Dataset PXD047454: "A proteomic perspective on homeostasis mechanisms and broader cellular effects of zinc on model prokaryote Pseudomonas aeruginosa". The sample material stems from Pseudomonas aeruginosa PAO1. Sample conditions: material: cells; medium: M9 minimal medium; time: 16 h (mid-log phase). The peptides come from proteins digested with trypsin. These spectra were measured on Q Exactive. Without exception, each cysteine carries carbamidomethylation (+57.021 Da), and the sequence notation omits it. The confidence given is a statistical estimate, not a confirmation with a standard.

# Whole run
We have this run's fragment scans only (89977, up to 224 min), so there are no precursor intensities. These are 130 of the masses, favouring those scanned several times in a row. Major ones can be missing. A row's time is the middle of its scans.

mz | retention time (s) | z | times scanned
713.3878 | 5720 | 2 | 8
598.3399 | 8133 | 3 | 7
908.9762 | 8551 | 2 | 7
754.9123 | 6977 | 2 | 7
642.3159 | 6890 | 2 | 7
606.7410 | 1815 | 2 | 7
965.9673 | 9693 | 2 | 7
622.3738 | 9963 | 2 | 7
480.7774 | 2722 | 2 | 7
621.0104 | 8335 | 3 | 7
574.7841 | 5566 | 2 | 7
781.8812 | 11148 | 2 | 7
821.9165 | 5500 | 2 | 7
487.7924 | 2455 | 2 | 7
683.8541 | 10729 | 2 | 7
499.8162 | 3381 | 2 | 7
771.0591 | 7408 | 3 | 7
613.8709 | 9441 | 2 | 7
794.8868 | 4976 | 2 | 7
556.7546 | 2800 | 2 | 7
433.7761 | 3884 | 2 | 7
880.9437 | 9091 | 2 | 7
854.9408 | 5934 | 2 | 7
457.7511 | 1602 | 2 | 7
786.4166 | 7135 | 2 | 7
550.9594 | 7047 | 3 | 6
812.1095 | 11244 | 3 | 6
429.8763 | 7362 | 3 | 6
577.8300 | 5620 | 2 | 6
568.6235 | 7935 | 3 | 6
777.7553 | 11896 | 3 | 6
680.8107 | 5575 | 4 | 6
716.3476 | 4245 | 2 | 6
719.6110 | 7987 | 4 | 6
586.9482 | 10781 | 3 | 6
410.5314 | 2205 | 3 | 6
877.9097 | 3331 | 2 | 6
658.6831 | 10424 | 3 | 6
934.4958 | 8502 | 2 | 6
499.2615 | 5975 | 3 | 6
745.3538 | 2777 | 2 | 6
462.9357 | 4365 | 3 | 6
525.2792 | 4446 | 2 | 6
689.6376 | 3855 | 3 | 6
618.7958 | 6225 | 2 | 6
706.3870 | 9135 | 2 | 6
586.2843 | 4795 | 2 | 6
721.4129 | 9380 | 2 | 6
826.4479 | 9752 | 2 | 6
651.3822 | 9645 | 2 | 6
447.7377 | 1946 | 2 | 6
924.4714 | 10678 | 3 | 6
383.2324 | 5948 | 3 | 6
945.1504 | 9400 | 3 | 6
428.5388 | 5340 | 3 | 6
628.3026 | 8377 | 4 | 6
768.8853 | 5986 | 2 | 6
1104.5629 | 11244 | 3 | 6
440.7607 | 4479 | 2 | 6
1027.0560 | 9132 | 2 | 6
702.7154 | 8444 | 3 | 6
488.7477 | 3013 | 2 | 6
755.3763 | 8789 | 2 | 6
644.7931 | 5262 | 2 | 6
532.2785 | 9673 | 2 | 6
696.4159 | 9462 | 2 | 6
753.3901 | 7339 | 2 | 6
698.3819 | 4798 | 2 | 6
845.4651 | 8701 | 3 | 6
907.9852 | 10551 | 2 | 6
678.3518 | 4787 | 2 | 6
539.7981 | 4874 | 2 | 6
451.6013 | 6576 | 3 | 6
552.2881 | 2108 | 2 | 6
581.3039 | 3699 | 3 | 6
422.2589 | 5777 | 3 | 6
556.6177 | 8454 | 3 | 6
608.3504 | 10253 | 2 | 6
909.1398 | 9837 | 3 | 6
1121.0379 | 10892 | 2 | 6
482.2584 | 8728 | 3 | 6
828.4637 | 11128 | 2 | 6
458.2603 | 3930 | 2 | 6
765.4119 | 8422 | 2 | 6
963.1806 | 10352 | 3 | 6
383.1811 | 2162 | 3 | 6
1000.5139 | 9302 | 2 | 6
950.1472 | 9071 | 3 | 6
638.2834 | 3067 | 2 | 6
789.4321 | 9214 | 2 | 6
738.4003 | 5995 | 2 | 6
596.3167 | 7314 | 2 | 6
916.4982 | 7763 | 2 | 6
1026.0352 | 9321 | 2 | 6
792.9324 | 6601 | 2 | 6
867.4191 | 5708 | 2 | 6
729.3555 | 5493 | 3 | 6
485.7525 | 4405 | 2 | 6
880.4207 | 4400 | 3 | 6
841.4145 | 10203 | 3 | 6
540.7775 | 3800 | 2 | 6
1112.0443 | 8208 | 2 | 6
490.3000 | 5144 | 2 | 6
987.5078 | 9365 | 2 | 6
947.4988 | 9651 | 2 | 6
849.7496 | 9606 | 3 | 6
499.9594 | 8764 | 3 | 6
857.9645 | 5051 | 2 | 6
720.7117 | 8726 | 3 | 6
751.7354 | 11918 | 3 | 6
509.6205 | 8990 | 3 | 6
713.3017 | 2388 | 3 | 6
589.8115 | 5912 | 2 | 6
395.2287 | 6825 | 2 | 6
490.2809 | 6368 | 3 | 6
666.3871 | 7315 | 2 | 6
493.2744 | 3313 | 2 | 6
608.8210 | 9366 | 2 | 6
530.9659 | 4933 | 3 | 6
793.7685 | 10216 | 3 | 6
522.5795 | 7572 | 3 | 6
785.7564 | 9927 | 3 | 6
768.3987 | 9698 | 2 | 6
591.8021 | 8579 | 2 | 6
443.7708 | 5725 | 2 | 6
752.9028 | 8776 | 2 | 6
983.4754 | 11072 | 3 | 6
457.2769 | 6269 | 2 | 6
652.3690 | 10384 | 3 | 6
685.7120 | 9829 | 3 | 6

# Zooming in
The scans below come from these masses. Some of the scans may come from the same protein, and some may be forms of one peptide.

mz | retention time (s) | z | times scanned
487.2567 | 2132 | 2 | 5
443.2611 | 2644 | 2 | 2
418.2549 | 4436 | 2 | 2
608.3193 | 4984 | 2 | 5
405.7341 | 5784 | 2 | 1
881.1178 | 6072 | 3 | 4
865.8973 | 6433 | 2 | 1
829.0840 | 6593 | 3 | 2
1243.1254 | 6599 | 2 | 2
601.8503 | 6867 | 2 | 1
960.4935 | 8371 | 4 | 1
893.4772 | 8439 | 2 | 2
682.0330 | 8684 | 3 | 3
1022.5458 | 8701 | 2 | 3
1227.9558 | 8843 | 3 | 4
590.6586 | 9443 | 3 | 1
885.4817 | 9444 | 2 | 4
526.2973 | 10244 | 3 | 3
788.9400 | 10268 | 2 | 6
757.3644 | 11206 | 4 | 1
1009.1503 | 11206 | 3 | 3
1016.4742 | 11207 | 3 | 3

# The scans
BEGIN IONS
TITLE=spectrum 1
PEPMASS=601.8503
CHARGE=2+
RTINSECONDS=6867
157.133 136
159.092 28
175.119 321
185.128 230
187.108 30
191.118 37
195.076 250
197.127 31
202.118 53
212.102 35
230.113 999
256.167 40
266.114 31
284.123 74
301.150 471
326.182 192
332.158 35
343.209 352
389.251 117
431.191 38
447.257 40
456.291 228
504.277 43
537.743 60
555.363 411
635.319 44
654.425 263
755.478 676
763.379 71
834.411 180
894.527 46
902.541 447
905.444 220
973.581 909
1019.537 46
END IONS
Match: TQAFTVVIPAR
P(correct): 99%
Source protein: 3-deoxy-manno-octulosonate cytidylyltransferase (kdsB, Q9HZM5)
Identified fragments:
- 175.119: y1+
- 202.118: a2+
- 212.102: b2-H2O+
- 230.113: b2+
- 284.123: b3-NH3+
- 301.150: b3+
- 326.182: y3-NH3+
- 343.209: y3+
- 431.191: b4-NH3+
- 447.257: internal-FTVV
- 456.291: y4+
- 555.363: y5+
- 654.425: y6+
- 755.478: y7+
- 902.541: y8+
- 973.581: y9+
Probably co-isolated: LAIAAQMDTLR [z=2] - b2+ 185.128, y3+ 389.251, y4+ 504.277, y5+ 635.319, y6+ 763.379, y7+ 834.411, y8+ 905.444

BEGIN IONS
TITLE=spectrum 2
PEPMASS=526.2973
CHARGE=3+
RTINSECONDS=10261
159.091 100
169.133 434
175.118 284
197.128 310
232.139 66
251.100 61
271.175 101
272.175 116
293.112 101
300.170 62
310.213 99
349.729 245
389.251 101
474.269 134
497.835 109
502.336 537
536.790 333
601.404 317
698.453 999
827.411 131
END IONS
Match: WIYESTVPVLTLR
P(correct): 99%
Source protein: Outer membrane protein assembly factor BamB (bamB, Q9HXJ7)
Identified fragments:
- 159.091: imm W
- 169.133: internal-VP-CO
- 175.118: y1+
- 197.128: internal-VP
- 271.175: y2-NH3+
- 272.175: a2+
- 293.112: internal-YE
- 300.170: b2+
- 310.213: internal-PVL
- 349.729: y6++
- 389.251: y3+
- 502.336: y4+
- 601.404: y5+
- 698.453: y6+

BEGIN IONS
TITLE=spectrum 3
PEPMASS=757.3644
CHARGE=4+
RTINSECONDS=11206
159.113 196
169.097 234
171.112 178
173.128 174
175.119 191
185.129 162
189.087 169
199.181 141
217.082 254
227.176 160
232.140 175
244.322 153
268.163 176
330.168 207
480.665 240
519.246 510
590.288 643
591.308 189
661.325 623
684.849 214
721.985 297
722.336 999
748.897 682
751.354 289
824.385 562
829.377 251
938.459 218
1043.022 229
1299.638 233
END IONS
Match: SVGDGQGDLYNLLEPAVDGSTIYAASAEGR with an M+1 precursor
P(correct): 60%
Source protein: Outer membrane protein assembly factor BamB (bamB, Q9HXJ7), if the peptide is right
Identified fragments:
- 159.113: a2+
- 169.097: b2-H2O+
- 175.119: y1+
- 232.140: y2+
- 268.163: internal-PAV
- 519.246: y5+
- 590.288: y6+
- 661.325: y7+
- 824.385: y8+

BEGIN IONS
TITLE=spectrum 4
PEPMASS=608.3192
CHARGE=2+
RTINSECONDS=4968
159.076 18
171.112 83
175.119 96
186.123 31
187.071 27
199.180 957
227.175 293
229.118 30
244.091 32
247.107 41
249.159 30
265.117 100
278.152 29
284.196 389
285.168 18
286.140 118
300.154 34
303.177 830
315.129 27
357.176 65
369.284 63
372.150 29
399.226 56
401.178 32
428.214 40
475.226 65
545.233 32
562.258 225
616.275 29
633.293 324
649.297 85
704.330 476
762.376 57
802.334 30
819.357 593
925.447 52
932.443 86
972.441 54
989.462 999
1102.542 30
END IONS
Match: LIGLDAASGDQR
P(correct): 99%
Source protein: Outer membrane protein assembly factor BamB (bamB, Q9HXJ7)
Identified fragments:
- 159.076: internal-AS
- 171.112: internal-IG
- 175.119: y1+
- 187.071: internal-DA
- 199.180: a2+
- 227.175: b2+
- 229.118: internal-LD
- 244.091: internal-DQ
- 284.196: b3+
- 285.168: y2-H2O+
- 286.140: internal-GLD
- 300.154: internal-LDA
- 303.177: y2+
- 357.176: internal-GLDA
- 399.226: internal-IGLD
- 401.178: y3-NH3+
- 475.226: y4+
- 545.233: y5-NH3+
- 562.258: y5+
- 633.293: y6+
- 704.330: y7+
- 802.334: y8-NH3+
- 819.357: y8+
- 932.443: y9+
- 972.441: y10-NH3+
- 989.462: y10+
- 1102.542: y11+

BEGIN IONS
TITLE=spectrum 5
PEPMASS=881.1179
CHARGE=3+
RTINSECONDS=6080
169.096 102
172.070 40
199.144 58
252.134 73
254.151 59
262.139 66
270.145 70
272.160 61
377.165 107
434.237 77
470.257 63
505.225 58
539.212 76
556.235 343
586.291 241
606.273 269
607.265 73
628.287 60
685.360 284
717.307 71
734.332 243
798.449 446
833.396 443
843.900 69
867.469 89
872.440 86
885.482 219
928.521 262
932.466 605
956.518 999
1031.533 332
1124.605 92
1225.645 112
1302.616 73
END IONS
Match: RVNSEVLSAPATNGDVVVVQTQDDK
P(correct): 99%
Source protein: Outer membrane protein assembly factor BamB (bamB, Q9HXJ7)
Identified fragments:
- 169.096: internal-AP
- 172.070: internal-NG
- 199.144: internal-VV
- 252.134: internal-PAT-H2O
- 254.151: internal-LSA-H2O
- 262.139: y2+
- 270.145: internal-PAT
- 272.160: internal-LSA
- 377.165: y3+
- 434.237: b8-H2O++
- 505.225: y4+
- 556.235: internal-PATNGD
- 586.291: b5+
- 606.273: y5+
- 685.360: b6+
- 717.307: y6-NH3+
- 734.332: y6+
- 798.449: b7+
- 833.396: y7+
- 867.469: b8-H2O+
- 885.482: b8+
- 928.521: a9+
- 932.466: y8+
- 956.518: b9+
- 1031.533: y9+
- 1124.605: b11+
- 1225.645: b12+

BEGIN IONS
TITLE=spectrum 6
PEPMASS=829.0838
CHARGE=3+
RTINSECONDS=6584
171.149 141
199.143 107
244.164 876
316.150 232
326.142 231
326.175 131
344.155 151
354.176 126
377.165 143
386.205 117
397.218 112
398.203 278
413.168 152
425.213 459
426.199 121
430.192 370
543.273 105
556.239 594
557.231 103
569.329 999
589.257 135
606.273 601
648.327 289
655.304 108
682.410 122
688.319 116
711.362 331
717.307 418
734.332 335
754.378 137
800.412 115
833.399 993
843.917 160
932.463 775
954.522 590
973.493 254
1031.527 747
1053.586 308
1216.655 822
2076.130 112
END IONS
Compared with scan 5, this peptide measures about 156.10 Da lighter. Recurring here: that scan's y3+, y5+, y6+, y7+, y8+ and y9+. Shifted by that mass: scan 5's b5+ to 430.192 (b4+ here), b9+ to 800.412 (b8+ here).
Match: VNSEVLSAPATNGDVVVVQTQDDK
P(correct): 90%
Source protein: Outer membrane protein assembly factor BamB (bamB, Q9HXJ7)
Identified fragments:
- 316.150: internal-SEV
- 377.165: y3+
- 413.168: b4-NH3+
- 430.192: b4+
- 606.273: y5+
- 711.362: b7-H2O+
- 717.307: y6-NH3+
- 734.332: y6+
- 800.412: b8+
- 833.399: y7+
- 932.463: y8+
- 1031.527: y9+
Probably co-isolated: AGNTVYVSGQIPLDPK [z=2] - y2+ 244.164, b4+ 344.155, y5+ 569.329, y6+ 682.410, y9+ 954.522, y10+ 1053.586, y11+ 1216.655

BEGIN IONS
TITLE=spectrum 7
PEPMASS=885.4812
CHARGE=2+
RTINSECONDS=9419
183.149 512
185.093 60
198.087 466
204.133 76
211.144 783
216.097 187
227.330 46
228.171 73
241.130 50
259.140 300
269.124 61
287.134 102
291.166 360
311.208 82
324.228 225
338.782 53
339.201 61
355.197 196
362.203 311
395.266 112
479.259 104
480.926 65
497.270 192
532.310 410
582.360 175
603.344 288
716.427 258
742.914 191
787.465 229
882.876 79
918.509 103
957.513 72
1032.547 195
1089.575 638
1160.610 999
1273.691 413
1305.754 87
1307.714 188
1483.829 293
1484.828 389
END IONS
Match: GTGAPLIAGNMALAGLASGK
P(correct): 99%
Source protein: Outer membrane protein assembly factor BamB (bamB, Q9HXJ7)
Identified fragments:
- 183.149: internal-PL-CO
- 198.087: b3-H2O+
- 204.133: y2+
- 211.144: internal-PL
- 216.097: b3+
- 259.140: a4+
- 269.124: b4-H2O+
- 287.134: b4+
- 291.166: y3+
- 324.228: internal-PLI
- 339.201: internal-GAPL
- 362.203: y4+
- 395.266: internal-APLI
- 479.259: b6-H2O+
- 497.270: b6+
- 532.310: y6+
- 603.344: y7+
- 716.427: y8+
- 787.465: y9+
- 918.509: y10+
- 1032.547: y11+
- 1089.575: y12+
- 1160.610: y13+
- 1273.691: y14+
- 1483.829: y16+
- 1484.828: y16+ isotope

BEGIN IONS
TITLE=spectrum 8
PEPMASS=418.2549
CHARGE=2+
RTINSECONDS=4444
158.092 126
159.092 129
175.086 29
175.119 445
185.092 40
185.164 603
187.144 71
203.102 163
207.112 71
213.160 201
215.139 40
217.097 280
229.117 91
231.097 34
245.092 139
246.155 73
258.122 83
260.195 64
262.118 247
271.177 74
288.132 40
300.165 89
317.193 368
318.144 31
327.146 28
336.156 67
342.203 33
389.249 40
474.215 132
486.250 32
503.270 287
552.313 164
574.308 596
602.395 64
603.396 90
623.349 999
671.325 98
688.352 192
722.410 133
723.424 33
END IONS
Match: LVAYTIR
P(correct): 99%
Source protein: Outer membrane protein assembly factor BamB (bamB, Q9HXJ7)
Identified fragments:
- 158.092: y1-NH3+
- 175.119: y1+
- 185.164: a2+
- 187.144: internal-TI-CO
- 213.160: b2+
- 215.139: internal-TI
- 271.177: y2-NH3+
- 318.144: internal-AYT-H2O
- 336.156: internal-AYT
- 389.249: y3+
- 552.313: y4+
- 623.349: y5+
Probably co-isolated: FNAWAAR [z=2] - y2+ 246.155, b2+ 262.118, y3+ 317.193, y4+ 503.270, y5+ 574.308, y6+ 688.352

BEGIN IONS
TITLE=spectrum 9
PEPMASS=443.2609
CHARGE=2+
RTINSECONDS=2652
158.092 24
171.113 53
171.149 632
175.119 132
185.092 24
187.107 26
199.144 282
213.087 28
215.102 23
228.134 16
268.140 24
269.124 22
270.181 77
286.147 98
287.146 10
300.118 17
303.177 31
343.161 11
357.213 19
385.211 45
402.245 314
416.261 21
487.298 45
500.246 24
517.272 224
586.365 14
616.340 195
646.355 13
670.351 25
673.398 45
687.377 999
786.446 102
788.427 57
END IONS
Match: VVAVDVQR
P(correct): 99%
Source protein: Outer membrane protein assembly factor BamB (bamB, Q9HXJ7)
Identified fragments:
- 158.092: y1-NH3+
- 171.113: internal-VA
- 171.149: a2+
- 175.119: y1+
- 187.107: internal-VD-CO
- 199.144: b2+
- 215.102: internal-VD
- 228.134: internal-VQ
- 270.181: b3+
- 303.177: y2+
- 343.161: internal-DVQ
- 385.211: y7-NH3++
- 402.245: y3+
- 500.246: y4-NH3+
- 517.272: y4+
- 616.340: y5+
- 670.351: y6-NH3+
- 687.377: y6+
- 786.446: y7+

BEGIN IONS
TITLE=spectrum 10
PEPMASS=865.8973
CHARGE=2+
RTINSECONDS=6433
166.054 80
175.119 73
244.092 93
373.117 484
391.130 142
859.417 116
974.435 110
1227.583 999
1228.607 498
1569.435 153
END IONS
Match: ENM(ox)LPGVDTPEDLER
P(correct): 90%
Source protein: 3-deoxy-manno-octulosonate cytidylyltransferase (kdsB, Q9HZM5)
Identified fragments:
- 175.119: y1+
- 244.092: b2+
- 373.117: b3-H2O+
- 391.130: b3+
- 859.417: y7+
- 974.435: y8+
- 1227.583: y11+

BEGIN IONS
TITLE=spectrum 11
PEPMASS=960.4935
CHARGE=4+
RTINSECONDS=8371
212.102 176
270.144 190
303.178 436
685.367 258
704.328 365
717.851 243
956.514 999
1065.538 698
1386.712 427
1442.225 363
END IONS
Match: RVNSEVLSAPATNGDVVVVQTQDDKLIGLDAASGDQR with an M+1 precursor
P(correct): 25%
Other candidates: RVNSEVLSAPATN(deam)GDVVVVQTQDDKLIGLDAASGDQR, probability 20%; RVNSEVLSAPATNGDVVVVQTQ(deam)DDKLIGLDAASGDQR, probability 5%; RVNSEVLSAPATNGDVVVVQ(deam)TQDDKLIGLDAASGDQR, probability 5%
Deamidation and a 13C precursor both add about 1 Da.
Source protein: Outer membrane protein assembly factor BamB (bamB, Q9HXJ7), if the peptide is right
Identified fragments, taking the likeliest candidate:
- 270.144: internal-PAT
- 303.178: y2+
- 685.367: b6+
- 704.328: y7+
- 956.514: b9+

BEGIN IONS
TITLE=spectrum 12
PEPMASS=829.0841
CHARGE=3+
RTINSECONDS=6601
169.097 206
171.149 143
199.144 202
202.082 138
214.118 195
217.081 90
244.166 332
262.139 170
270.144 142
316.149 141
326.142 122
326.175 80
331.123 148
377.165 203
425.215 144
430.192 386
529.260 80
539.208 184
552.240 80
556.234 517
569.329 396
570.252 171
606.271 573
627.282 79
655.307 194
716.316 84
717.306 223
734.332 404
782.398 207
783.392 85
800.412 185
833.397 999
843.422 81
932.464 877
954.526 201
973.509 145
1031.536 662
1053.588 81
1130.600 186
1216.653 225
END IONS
Same precursor as scan 6 and at about the same time. The peaks in common include that scan's b4+, b8+, y3+, y5+, y6+, y7+, y8+ and y9+.
Match: VNSEVLSAPATNGDVVVVQTQDDK
P(correct): 99%
Source protein: Outer membrane protein assembly factor BamB (bamB, Q9HXJ7)
Identified fragments:
- 169.097: internal-AP
- 171.149: internal-VV-CO
- 199.144: internal-VV
- 202.082: internal-NS
- 214.118: b2+
- 217.081: internal-SE
- 262.139: y2+
- 270.144: internal-PAT
- 316.149: internal-SEV
- 331.123: internal-NSE
- 377.165: y3+
- 430.192: b4+
- 529.260: b5+
- 556.234: internal-PATNGD
- 606.271: y5+
- 716.316: y6-H2O+
- 717.306: y6-NH3+
- 734.332: y6+
- 782.398: b8-H2O+
- 783.392: b8-NH3+
- 800.412: b8+
- 833.397: y7+
- 843.422: y16++
- 932.464: y8+
- 1031.536: y9+
- 1130.600: y10+
Probably co-isolated: AGNTVYVSGQIPLDPK [z=2] - y2+ 244.166, y5+ 569.329, y9+ 954.526, y10+ 1053.588, y11+ 1216.653

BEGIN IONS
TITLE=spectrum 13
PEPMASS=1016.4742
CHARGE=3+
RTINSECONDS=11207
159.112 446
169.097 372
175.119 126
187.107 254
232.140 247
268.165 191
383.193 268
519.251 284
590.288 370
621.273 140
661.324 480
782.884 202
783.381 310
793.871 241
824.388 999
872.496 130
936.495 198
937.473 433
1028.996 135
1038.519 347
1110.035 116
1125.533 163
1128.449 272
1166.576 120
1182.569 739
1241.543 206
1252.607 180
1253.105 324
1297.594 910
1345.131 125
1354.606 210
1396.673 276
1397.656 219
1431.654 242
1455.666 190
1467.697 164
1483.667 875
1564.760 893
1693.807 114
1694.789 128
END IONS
Match: no confident match

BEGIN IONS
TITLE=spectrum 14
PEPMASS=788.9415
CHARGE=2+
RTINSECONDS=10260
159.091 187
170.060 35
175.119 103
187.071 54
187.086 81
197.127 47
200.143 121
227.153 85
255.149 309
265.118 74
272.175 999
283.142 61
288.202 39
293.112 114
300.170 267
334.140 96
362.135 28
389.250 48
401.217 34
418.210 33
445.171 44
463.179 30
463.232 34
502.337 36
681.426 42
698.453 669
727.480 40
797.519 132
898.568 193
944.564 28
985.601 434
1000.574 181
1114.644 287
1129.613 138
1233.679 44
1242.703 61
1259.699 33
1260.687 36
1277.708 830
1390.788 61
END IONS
Same neutral mass as scan 2, in a different charge state and at about the same time. Recurring here: that scan's b2+, y1+, y3+, y4+ and y6+.
Match: WIYESTVPVLTLR
P(correct): 99%
Source protein: Outer membrane protein assembly factor BamB (bamB, Q9HXJ7)
Identified fragments:
- 159.091: imm W
- 175.119: y1+
- 197.127: internal-VP
- 265.118: internal-YE-CO
- 272.175: a2+
- 288.202: y2+
- 293.112: internal-YE
- 300.170: b2+
- 389.250: y3+
- 463.232: b3+
- 502.337: y4+
- 681.426: y6-NH3+
- 698.453: y6+
- 797.519: y7+
- 898.568: y8+
- 985.601: y9+
- 1114.644: y10+
- 1259.699: y11-H2O+
- 1260.687: y11-NH3+
- 1277.708: y11+
- 1390.788: y12+

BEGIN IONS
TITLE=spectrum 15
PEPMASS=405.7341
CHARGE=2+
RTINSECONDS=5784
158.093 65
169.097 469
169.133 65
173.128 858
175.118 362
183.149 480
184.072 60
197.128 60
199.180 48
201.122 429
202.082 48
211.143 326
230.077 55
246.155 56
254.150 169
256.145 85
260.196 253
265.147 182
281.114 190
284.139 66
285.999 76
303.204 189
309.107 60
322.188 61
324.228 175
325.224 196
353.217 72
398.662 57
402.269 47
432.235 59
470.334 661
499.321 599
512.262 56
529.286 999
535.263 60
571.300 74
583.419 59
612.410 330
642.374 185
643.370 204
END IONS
Match: APLPWAR
P(correct): 99%
Source protein: 3-deoxy-manno-octulosonate cytidylyltransferase (kdsB, Q9HZM5)
Identified fragments:
- 158.093: y1-NH3+
- 169.097: b2+
- 175.118: y1+
- 246.155: y2+
- 265.147: y4++
- 432.235: y3+
- 512.262: y4-NH3+
- 529.286: y4+
- 642.374: y5+

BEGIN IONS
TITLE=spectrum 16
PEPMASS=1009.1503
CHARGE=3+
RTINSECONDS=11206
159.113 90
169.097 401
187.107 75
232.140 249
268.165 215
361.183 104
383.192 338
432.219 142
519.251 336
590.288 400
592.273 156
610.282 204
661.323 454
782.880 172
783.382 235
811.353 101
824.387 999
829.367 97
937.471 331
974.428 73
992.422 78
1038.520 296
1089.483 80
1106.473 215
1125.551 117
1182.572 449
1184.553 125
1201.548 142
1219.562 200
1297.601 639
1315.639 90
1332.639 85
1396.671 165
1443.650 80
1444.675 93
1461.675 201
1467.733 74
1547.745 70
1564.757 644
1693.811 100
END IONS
Match: SVGDGQGDLYNLLEPAVDGSTIYAASAEGR
P(correct): 99%
Source protein: Outer membrane protein assembly factor BamB (bamB, Q9HXJ7)
Identified fragments:
- 159.113: a2+
- 169.097: b2-H2O+
- 187.107: b2+
- 232.140: y2+
- 268.165: internal-PAV
- 361.183: y3+
- 383.192: internal-PAVD
- 432.219: y4+
- 519.251: y5+
- 590.288: y6+
- 661.323: y7+
- 782.880: y16++
- 783.382: y16++ isotope
- 811.353: b9-H2O+
- 824.387: y8+
- 829.367: b9+
- 937.471: y9+
- 974.428: b10-H2O+
- 992.422: b10+
- 1038.520: y10+
- 1106.473: b11+
- 1125.551: y11+
- 1182.572: y12+
- 1201.548: b12-H2O+
- 1219.562: b12+
- 1297.601: y13+
- 1332.639: b13+
- 1396.671: y14+
- 1461.675: b14+
- 1564.757: y16+
- 1693.811: y17+

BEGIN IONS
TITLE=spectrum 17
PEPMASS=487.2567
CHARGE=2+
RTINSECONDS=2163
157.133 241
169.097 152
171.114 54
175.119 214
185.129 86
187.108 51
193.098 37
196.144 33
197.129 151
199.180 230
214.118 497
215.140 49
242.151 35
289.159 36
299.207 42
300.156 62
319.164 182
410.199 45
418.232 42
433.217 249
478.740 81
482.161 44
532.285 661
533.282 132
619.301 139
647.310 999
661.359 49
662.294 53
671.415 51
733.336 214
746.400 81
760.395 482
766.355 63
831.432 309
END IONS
Match: AAALDVNSGR
P(correct): 99%
Source protein: Outer membrane protein assembly factor BamB (bamB, Q9HXJ7)
Identified fragments:
- 157.133: internal-AL-CO
- 175.119: y1+
- 185.129: internal-AL
- 214.118: b3+
- 300.156: internal-ALD
- 433.217: y4+
- 478.740: prec-NH3++
- 532.285: y5+
- 647.310: y6+
- 760.395: y7+
- 831.432: y8+

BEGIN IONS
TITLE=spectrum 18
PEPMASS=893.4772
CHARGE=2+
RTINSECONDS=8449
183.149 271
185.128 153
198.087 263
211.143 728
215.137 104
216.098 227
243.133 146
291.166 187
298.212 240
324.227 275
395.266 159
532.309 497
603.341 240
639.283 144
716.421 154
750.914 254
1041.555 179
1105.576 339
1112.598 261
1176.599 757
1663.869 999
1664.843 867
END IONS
Relative to scan 7, the neutral mass is about 15.99 Da heavier. Shared peaks include scan 7's b3+, y3+, y6+, y7+ and y8+. Moved by the same mass: that scan's y12+ to 1105.576, y13+ to 1176.599.
Match: GTGAPLIAGNM(ox)ALAGLASGK
P(correct): 90%
Source protein: Outer membrane protein assembly factor BamB (bamB, Q9HXJ7)
Identified fragments:
- 198.087: b3-H2O+
- 216.098: b3+
- 291.166: y3+
- 298.212: internal-LIA
- 324.227: internal-PLI
- 395.266: internal-APLI
- 532.309: y6+
- 603.341: y7+
- 716.421: y8+
- 1105.576: y12+
- 1112.598: y13-CH4SO+
- 1176.599: y13+

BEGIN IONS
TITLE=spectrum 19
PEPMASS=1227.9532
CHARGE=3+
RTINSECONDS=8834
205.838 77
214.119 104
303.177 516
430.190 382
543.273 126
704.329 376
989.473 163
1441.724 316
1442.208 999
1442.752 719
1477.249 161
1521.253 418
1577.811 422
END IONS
Compared with scan 12, this peptide measures about 1196.61 Da heavier. Shared peaks include that scan's b2+ and b4+. Moved by the same mass, divided by the ion's charge: that scan's y16++ to 1441.724 (y28++ here).
Match: VNSEVLSAPATNGDVVVVQTQDDKLIGLDAASGDQR
P(correct): 60%
Source protein: Outer membrane protein assembly factor BamB (bamB, Q9HXJ7), if the peptide is right
Identified fragments:
- 214.119: b2+
- 303.177: y2+
- 430.190: b4+
- 704.329: y7+
- 989.473: y10+
- 1441.724: y28++
- 1477.249: y29++

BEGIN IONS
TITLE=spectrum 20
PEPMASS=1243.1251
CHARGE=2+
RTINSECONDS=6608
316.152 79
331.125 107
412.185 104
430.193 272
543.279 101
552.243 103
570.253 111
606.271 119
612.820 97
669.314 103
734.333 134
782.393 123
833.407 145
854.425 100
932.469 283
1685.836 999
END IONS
Same neutral mass as scan 12, in a different charge state and at about the same time. The peaks in common include scan 12's b4+, y5+, y6+, y7+ and y8+.
Match: VNSEVLSAPATNGDVVVVQTQDDK
P(correct): 90%
Source protein: Outer membrane protein assembly factor BamB (bamB, Q9HXJ7)
Identified fragments:
- 316.152: internal-SEV
- 331.125: internal-NSE
- 412.185: b4-H2O+
- 430.193: b4+
- 606.271: y5+
- 734.333: y6+
- 833.407: y7+
- 932.469: y8+
- 1685.836: y16+

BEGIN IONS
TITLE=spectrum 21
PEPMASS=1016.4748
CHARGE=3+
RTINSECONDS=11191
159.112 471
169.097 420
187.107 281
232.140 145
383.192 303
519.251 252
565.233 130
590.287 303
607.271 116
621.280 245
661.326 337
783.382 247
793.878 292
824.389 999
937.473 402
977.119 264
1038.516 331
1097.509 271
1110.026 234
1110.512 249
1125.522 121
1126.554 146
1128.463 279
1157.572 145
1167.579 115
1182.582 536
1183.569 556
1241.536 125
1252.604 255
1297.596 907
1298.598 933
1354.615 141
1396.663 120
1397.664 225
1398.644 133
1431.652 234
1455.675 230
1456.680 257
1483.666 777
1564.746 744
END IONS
Relative to scan 16, the neutral mass is about 21.97 Da heavier. Recurring here: scan 16's y7+, y8+, y9+, y10+, y12+, y13+, y14+ and y16+. Moved by the same mass: that scan's b11+ to 1128.463, b12+ to 1241.536, b13+ to 1354.615, b14+ to 1483.666.
Match: SVGDGQGDLYNLLEPAVDGSTIYAASAEGR with a sodium ion in place of a proton (+21.982 Da); the site is not settled
P(correct): 90%
Source protein: Outer membrane protein assembly factor BamB (bamB, Q9HXJ7)
Identified fragments:
- 159.112: a2+
- 169.097: b2-H2O+
- 187.107: b2+
- 232.140: y2+
- 383.192: internal-PAVD
- 519.251: y5+
- 590.287: y6+
- 661.326: y7+
- 824.389: y8+
- 937.473: y9+
- 1038.516: y10+
- 1128.463: b11+
- 1182.582: y12+
- 1241.536: b12+
- 1252.604: y24++
- 1297.596: y13+
- 1298.598: y13+ isotope
- 1354.615: b13+
- 1396.663: y14+
- 1455.675: a14+
- 1456.680: a14+ isotope
- 1483.666: b14+
- 1564.746: y16+

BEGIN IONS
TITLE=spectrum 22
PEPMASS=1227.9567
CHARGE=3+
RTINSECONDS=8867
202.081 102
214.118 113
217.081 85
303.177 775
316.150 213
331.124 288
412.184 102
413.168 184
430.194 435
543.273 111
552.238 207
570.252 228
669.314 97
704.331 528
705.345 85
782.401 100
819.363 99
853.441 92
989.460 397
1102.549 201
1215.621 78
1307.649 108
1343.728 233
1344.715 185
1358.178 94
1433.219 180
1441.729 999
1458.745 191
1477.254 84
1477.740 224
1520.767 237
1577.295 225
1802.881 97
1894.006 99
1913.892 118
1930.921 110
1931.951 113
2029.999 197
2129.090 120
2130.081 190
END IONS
Relative to scan 20, the neutral mass is about 1196.61 Da heavier. The peaks in common include scan 20's b4+. Shifted by that mass: scan 20's y5+ to 1802.881 (y17+ here), y6+ to 1930.921 (y18+ here), y7+ to 2029.999 (y19+ here), y8+ to 2129.090 (y20+ here).
Match: VNSEVLSAPATNGDVVVVQTQDDKLIGLDAASGDQR
P(correct): 99%
Source protein: Outer membrane protein assembly factor BamB (bamB, Q9HXJ7)
Identified fragments:
- 202.081: internal-NS
- 214.118: b2+
- 217.081: internal-SE
- 303.177: y2+
- 316.150: internal-SEV
- 331.124: internal-NSE
- 412.184: b4-H2O+
- 413.168: b4-NH3+
- 430.194: b4+
- 543.273: y11-NH3++
- 704.331: y7+
- 782.401: b8-H2O+
- 819.363: y8+
- 989.460: y10+
- 1102.549: y11+
- 1215.621: y12+
- 1343.728: y13+
- 1433.219: y28-NH3++
- 1441.729: y28++
- 1458.745: y14+
- 1477.254: y29++
- 1520.767: y30++
- 1577.295: y31++
- 1802.881: y17+
- 1913.892: y18-NH3+
- 1930.921: y18+
- 2029.999: y19+
- 2129.090: y20+
- 2130.081: y20+ isotope

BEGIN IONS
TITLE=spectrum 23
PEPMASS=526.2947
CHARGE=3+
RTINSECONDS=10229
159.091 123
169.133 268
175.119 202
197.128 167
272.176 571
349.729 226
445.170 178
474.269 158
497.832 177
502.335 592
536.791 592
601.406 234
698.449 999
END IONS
Same neutral mass as scan 14, at another charge. Recurring here: scan 14's y1+, y4+ and y6+.
Match: WIYESTVPVLTLR
P(correct): 90%
Source protein: Outer membrane protein assembly factor BamB (bamB, Q9HXJ7)
Identified fragments:
- 159.091: imm W
- 169.133: internal-VP-CO
- 175.119: y1+
- 197.128: internal-VP
- 272.176: a2+
- 349.729: y6++
- 502.335: y4+
- 601.406: y5+
- 698.449: y6+

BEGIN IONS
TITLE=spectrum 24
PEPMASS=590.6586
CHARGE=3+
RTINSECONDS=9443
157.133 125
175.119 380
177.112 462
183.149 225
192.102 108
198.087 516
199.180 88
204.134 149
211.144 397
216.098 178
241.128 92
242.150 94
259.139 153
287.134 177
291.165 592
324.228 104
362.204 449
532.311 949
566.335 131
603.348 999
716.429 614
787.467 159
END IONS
The same neutral mass as scan 7, in a different charge state and at about the same time. Shared peaks include scan 7's b4+, y2+, y3+, y4+, y6+, y7+, y8+ and y9+.
Match: GTGAPLIAGNMALAGLASGK
P(correct): 90%
Source protein: Outer membrane protein assembly factor BamB (bamB, Q9HXJ7)
Identified fragments:
- 183.149: internal-PL-CO
- 198.087: b3-H2O+
- 204.134: y2+
- 211.144: internal-PL
- 216.098: b3+
- 242.150: internal-IAG
- 259.139: a4+
- 287.134: b4+
- 291.165: y3+
- 324.228: internal-PLI
- 362.204: y4+
- 532.311: y6+
- 603.348: y7+
- 716.429: y8+
- 787.467: y9+

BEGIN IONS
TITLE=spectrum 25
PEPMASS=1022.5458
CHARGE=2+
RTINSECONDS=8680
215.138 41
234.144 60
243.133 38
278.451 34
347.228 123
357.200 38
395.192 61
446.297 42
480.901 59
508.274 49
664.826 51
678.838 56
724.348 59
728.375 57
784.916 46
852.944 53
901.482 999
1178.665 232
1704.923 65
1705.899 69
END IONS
Match: ELPPAELTDFKEEVVLSK
P(correct): 90%
Source protein: Outer membrane protein assembly factor BamB (bamB, Q9HXJ7)
Identified fragments:
- 215.138: a2+
- 234.144: y2+
- 243.133: b2+
- 347.228: y3+
- 395.192: internal-PPAE
- 446.297: y4+
- 508.274: b5+
- 852.944: y15++
- 901.482: y16++
- 1704.923: y15+

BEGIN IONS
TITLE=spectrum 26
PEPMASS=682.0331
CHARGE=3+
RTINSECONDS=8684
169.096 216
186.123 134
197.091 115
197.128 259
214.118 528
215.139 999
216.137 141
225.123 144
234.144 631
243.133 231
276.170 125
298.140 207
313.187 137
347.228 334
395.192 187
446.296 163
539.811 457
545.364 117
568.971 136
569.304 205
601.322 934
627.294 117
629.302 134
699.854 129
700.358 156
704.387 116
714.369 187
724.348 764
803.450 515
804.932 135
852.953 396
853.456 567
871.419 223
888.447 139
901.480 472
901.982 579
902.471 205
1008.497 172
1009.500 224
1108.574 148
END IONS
Same neutral mass as scan 25, at another charge and at about the same time. Recurring here: scan 25's b2+, y2+, y3+, y4+, y15++ and y16++.
Match: ELPPAELTDFKEEVVLSK
P(correct): 99%
Source protein: Outer membrane protein assembly factor BamB (bamB, Q9HXJ7)
Identified fragments:
- 169.096: internal-PA
- 215.139: a2+
- 225.123: b2-H2O+
- 234.144: y2+
- 243.133: b2+
- 276.170: internal-FK
- 298.140: internal-PAE
- 347.228: y3+
- 395.192: internal-PPAE
- 446.296: y4+
- 539.811: y9++
- 545.364: y5+
- 568.971: y15+++
- 569.304: y15+++ isotope
- 601.322: y16+++
- 627.294: internal-PAELTD
- 704.387: y12++
- 803.450: y7+
- 852.953: y15++
- 853.456: y15++ isotope
- 901.480: y16++
- 901.982: y16++ isotope

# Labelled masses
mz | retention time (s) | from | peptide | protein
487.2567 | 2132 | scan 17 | AAALDVNSGR | bamB
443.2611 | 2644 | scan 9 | VVAVDVQR | bamB
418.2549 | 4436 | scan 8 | LVAYTIR | bamB
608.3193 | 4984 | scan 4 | LIGLDAASGDQR | bamB
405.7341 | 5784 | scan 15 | APLPWAR | kdsB
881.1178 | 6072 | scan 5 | RVNSEVLSAPATNGDVVVVQTQDDK | bamB
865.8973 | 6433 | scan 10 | ENM(ox)LPGVDTPEDLER | kdsB
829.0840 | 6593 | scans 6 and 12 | VNSEVLSAPATNGDVVVVQTQDDK | bamB
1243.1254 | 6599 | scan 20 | VNSEVLSAPATNGDVVVVQTQDDK | bamB
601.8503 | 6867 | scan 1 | TQAFTVVIPAR | kdsB
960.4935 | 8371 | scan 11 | RVNSEVLSAPATNGDVVVVQTQDDKLIGLDAASGDQR with an M+1 precursor (only a guess) | bamB, if the peptide is right
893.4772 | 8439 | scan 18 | GTGAPLIAGNM(ox)ALAGLASGK | bamB
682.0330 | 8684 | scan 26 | ELPPAELTDFKEEVVLSK | bamB
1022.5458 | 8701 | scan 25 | ELPPAELTDFKEEVVLSK | bamB
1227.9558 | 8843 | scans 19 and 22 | VNSEVLSAPATNGDVVVVQTQDDKLIGLDAASGDQR | bamB
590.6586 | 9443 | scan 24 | GTGAPLIAGNMALAGLASGK | bamB
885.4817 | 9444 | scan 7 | GTGAPLIAGNMALAGLASGK | bamB
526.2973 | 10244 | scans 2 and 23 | WIYESTVPVLTLR | bamB
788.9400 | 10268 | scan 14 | WIYESTVPVLTLR | bamB
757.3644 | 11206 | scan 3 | SVGDGQGDLYNLLEPAVDGSTIYAASAEGR with an M+1 precursor (uncertain) | bamB, if the peptide is right
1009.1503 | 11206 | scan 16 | SVGDGQGDLYNLLEPAVDGSTIYAASAEGR | bamB
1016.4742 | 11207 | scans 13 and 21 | SVGDGQGDLYNLLEPAVDGSTIYAASAEGR and a sodium ion in place of a proton (+21.982 Da), position not fixed by the fragments | bamB

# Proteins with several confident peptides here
- Scans 1, 10 and 15: 3 peptides of 3-deoxy-manno-octulosonate cytidylyltransferase (kdsB, Q9HZM5). These scans cover residues 2-12, 161-167 and 233-247 of its 254 residues.
- Scans 2, 4, 5, 6, 7, 8, 9, 12, 14, 16, 17, 18, 20, 21, 22, 23, 24, 25 and 26: 11 peptides of Outer membrane protein assembly factor BamB (bamB, Q9HXJ7). These scans cover residues 26-43, 48-77, 133-210, 254-263 and 374-380 of its 380 residues. Scans 3, 11 and 19 may belong here too.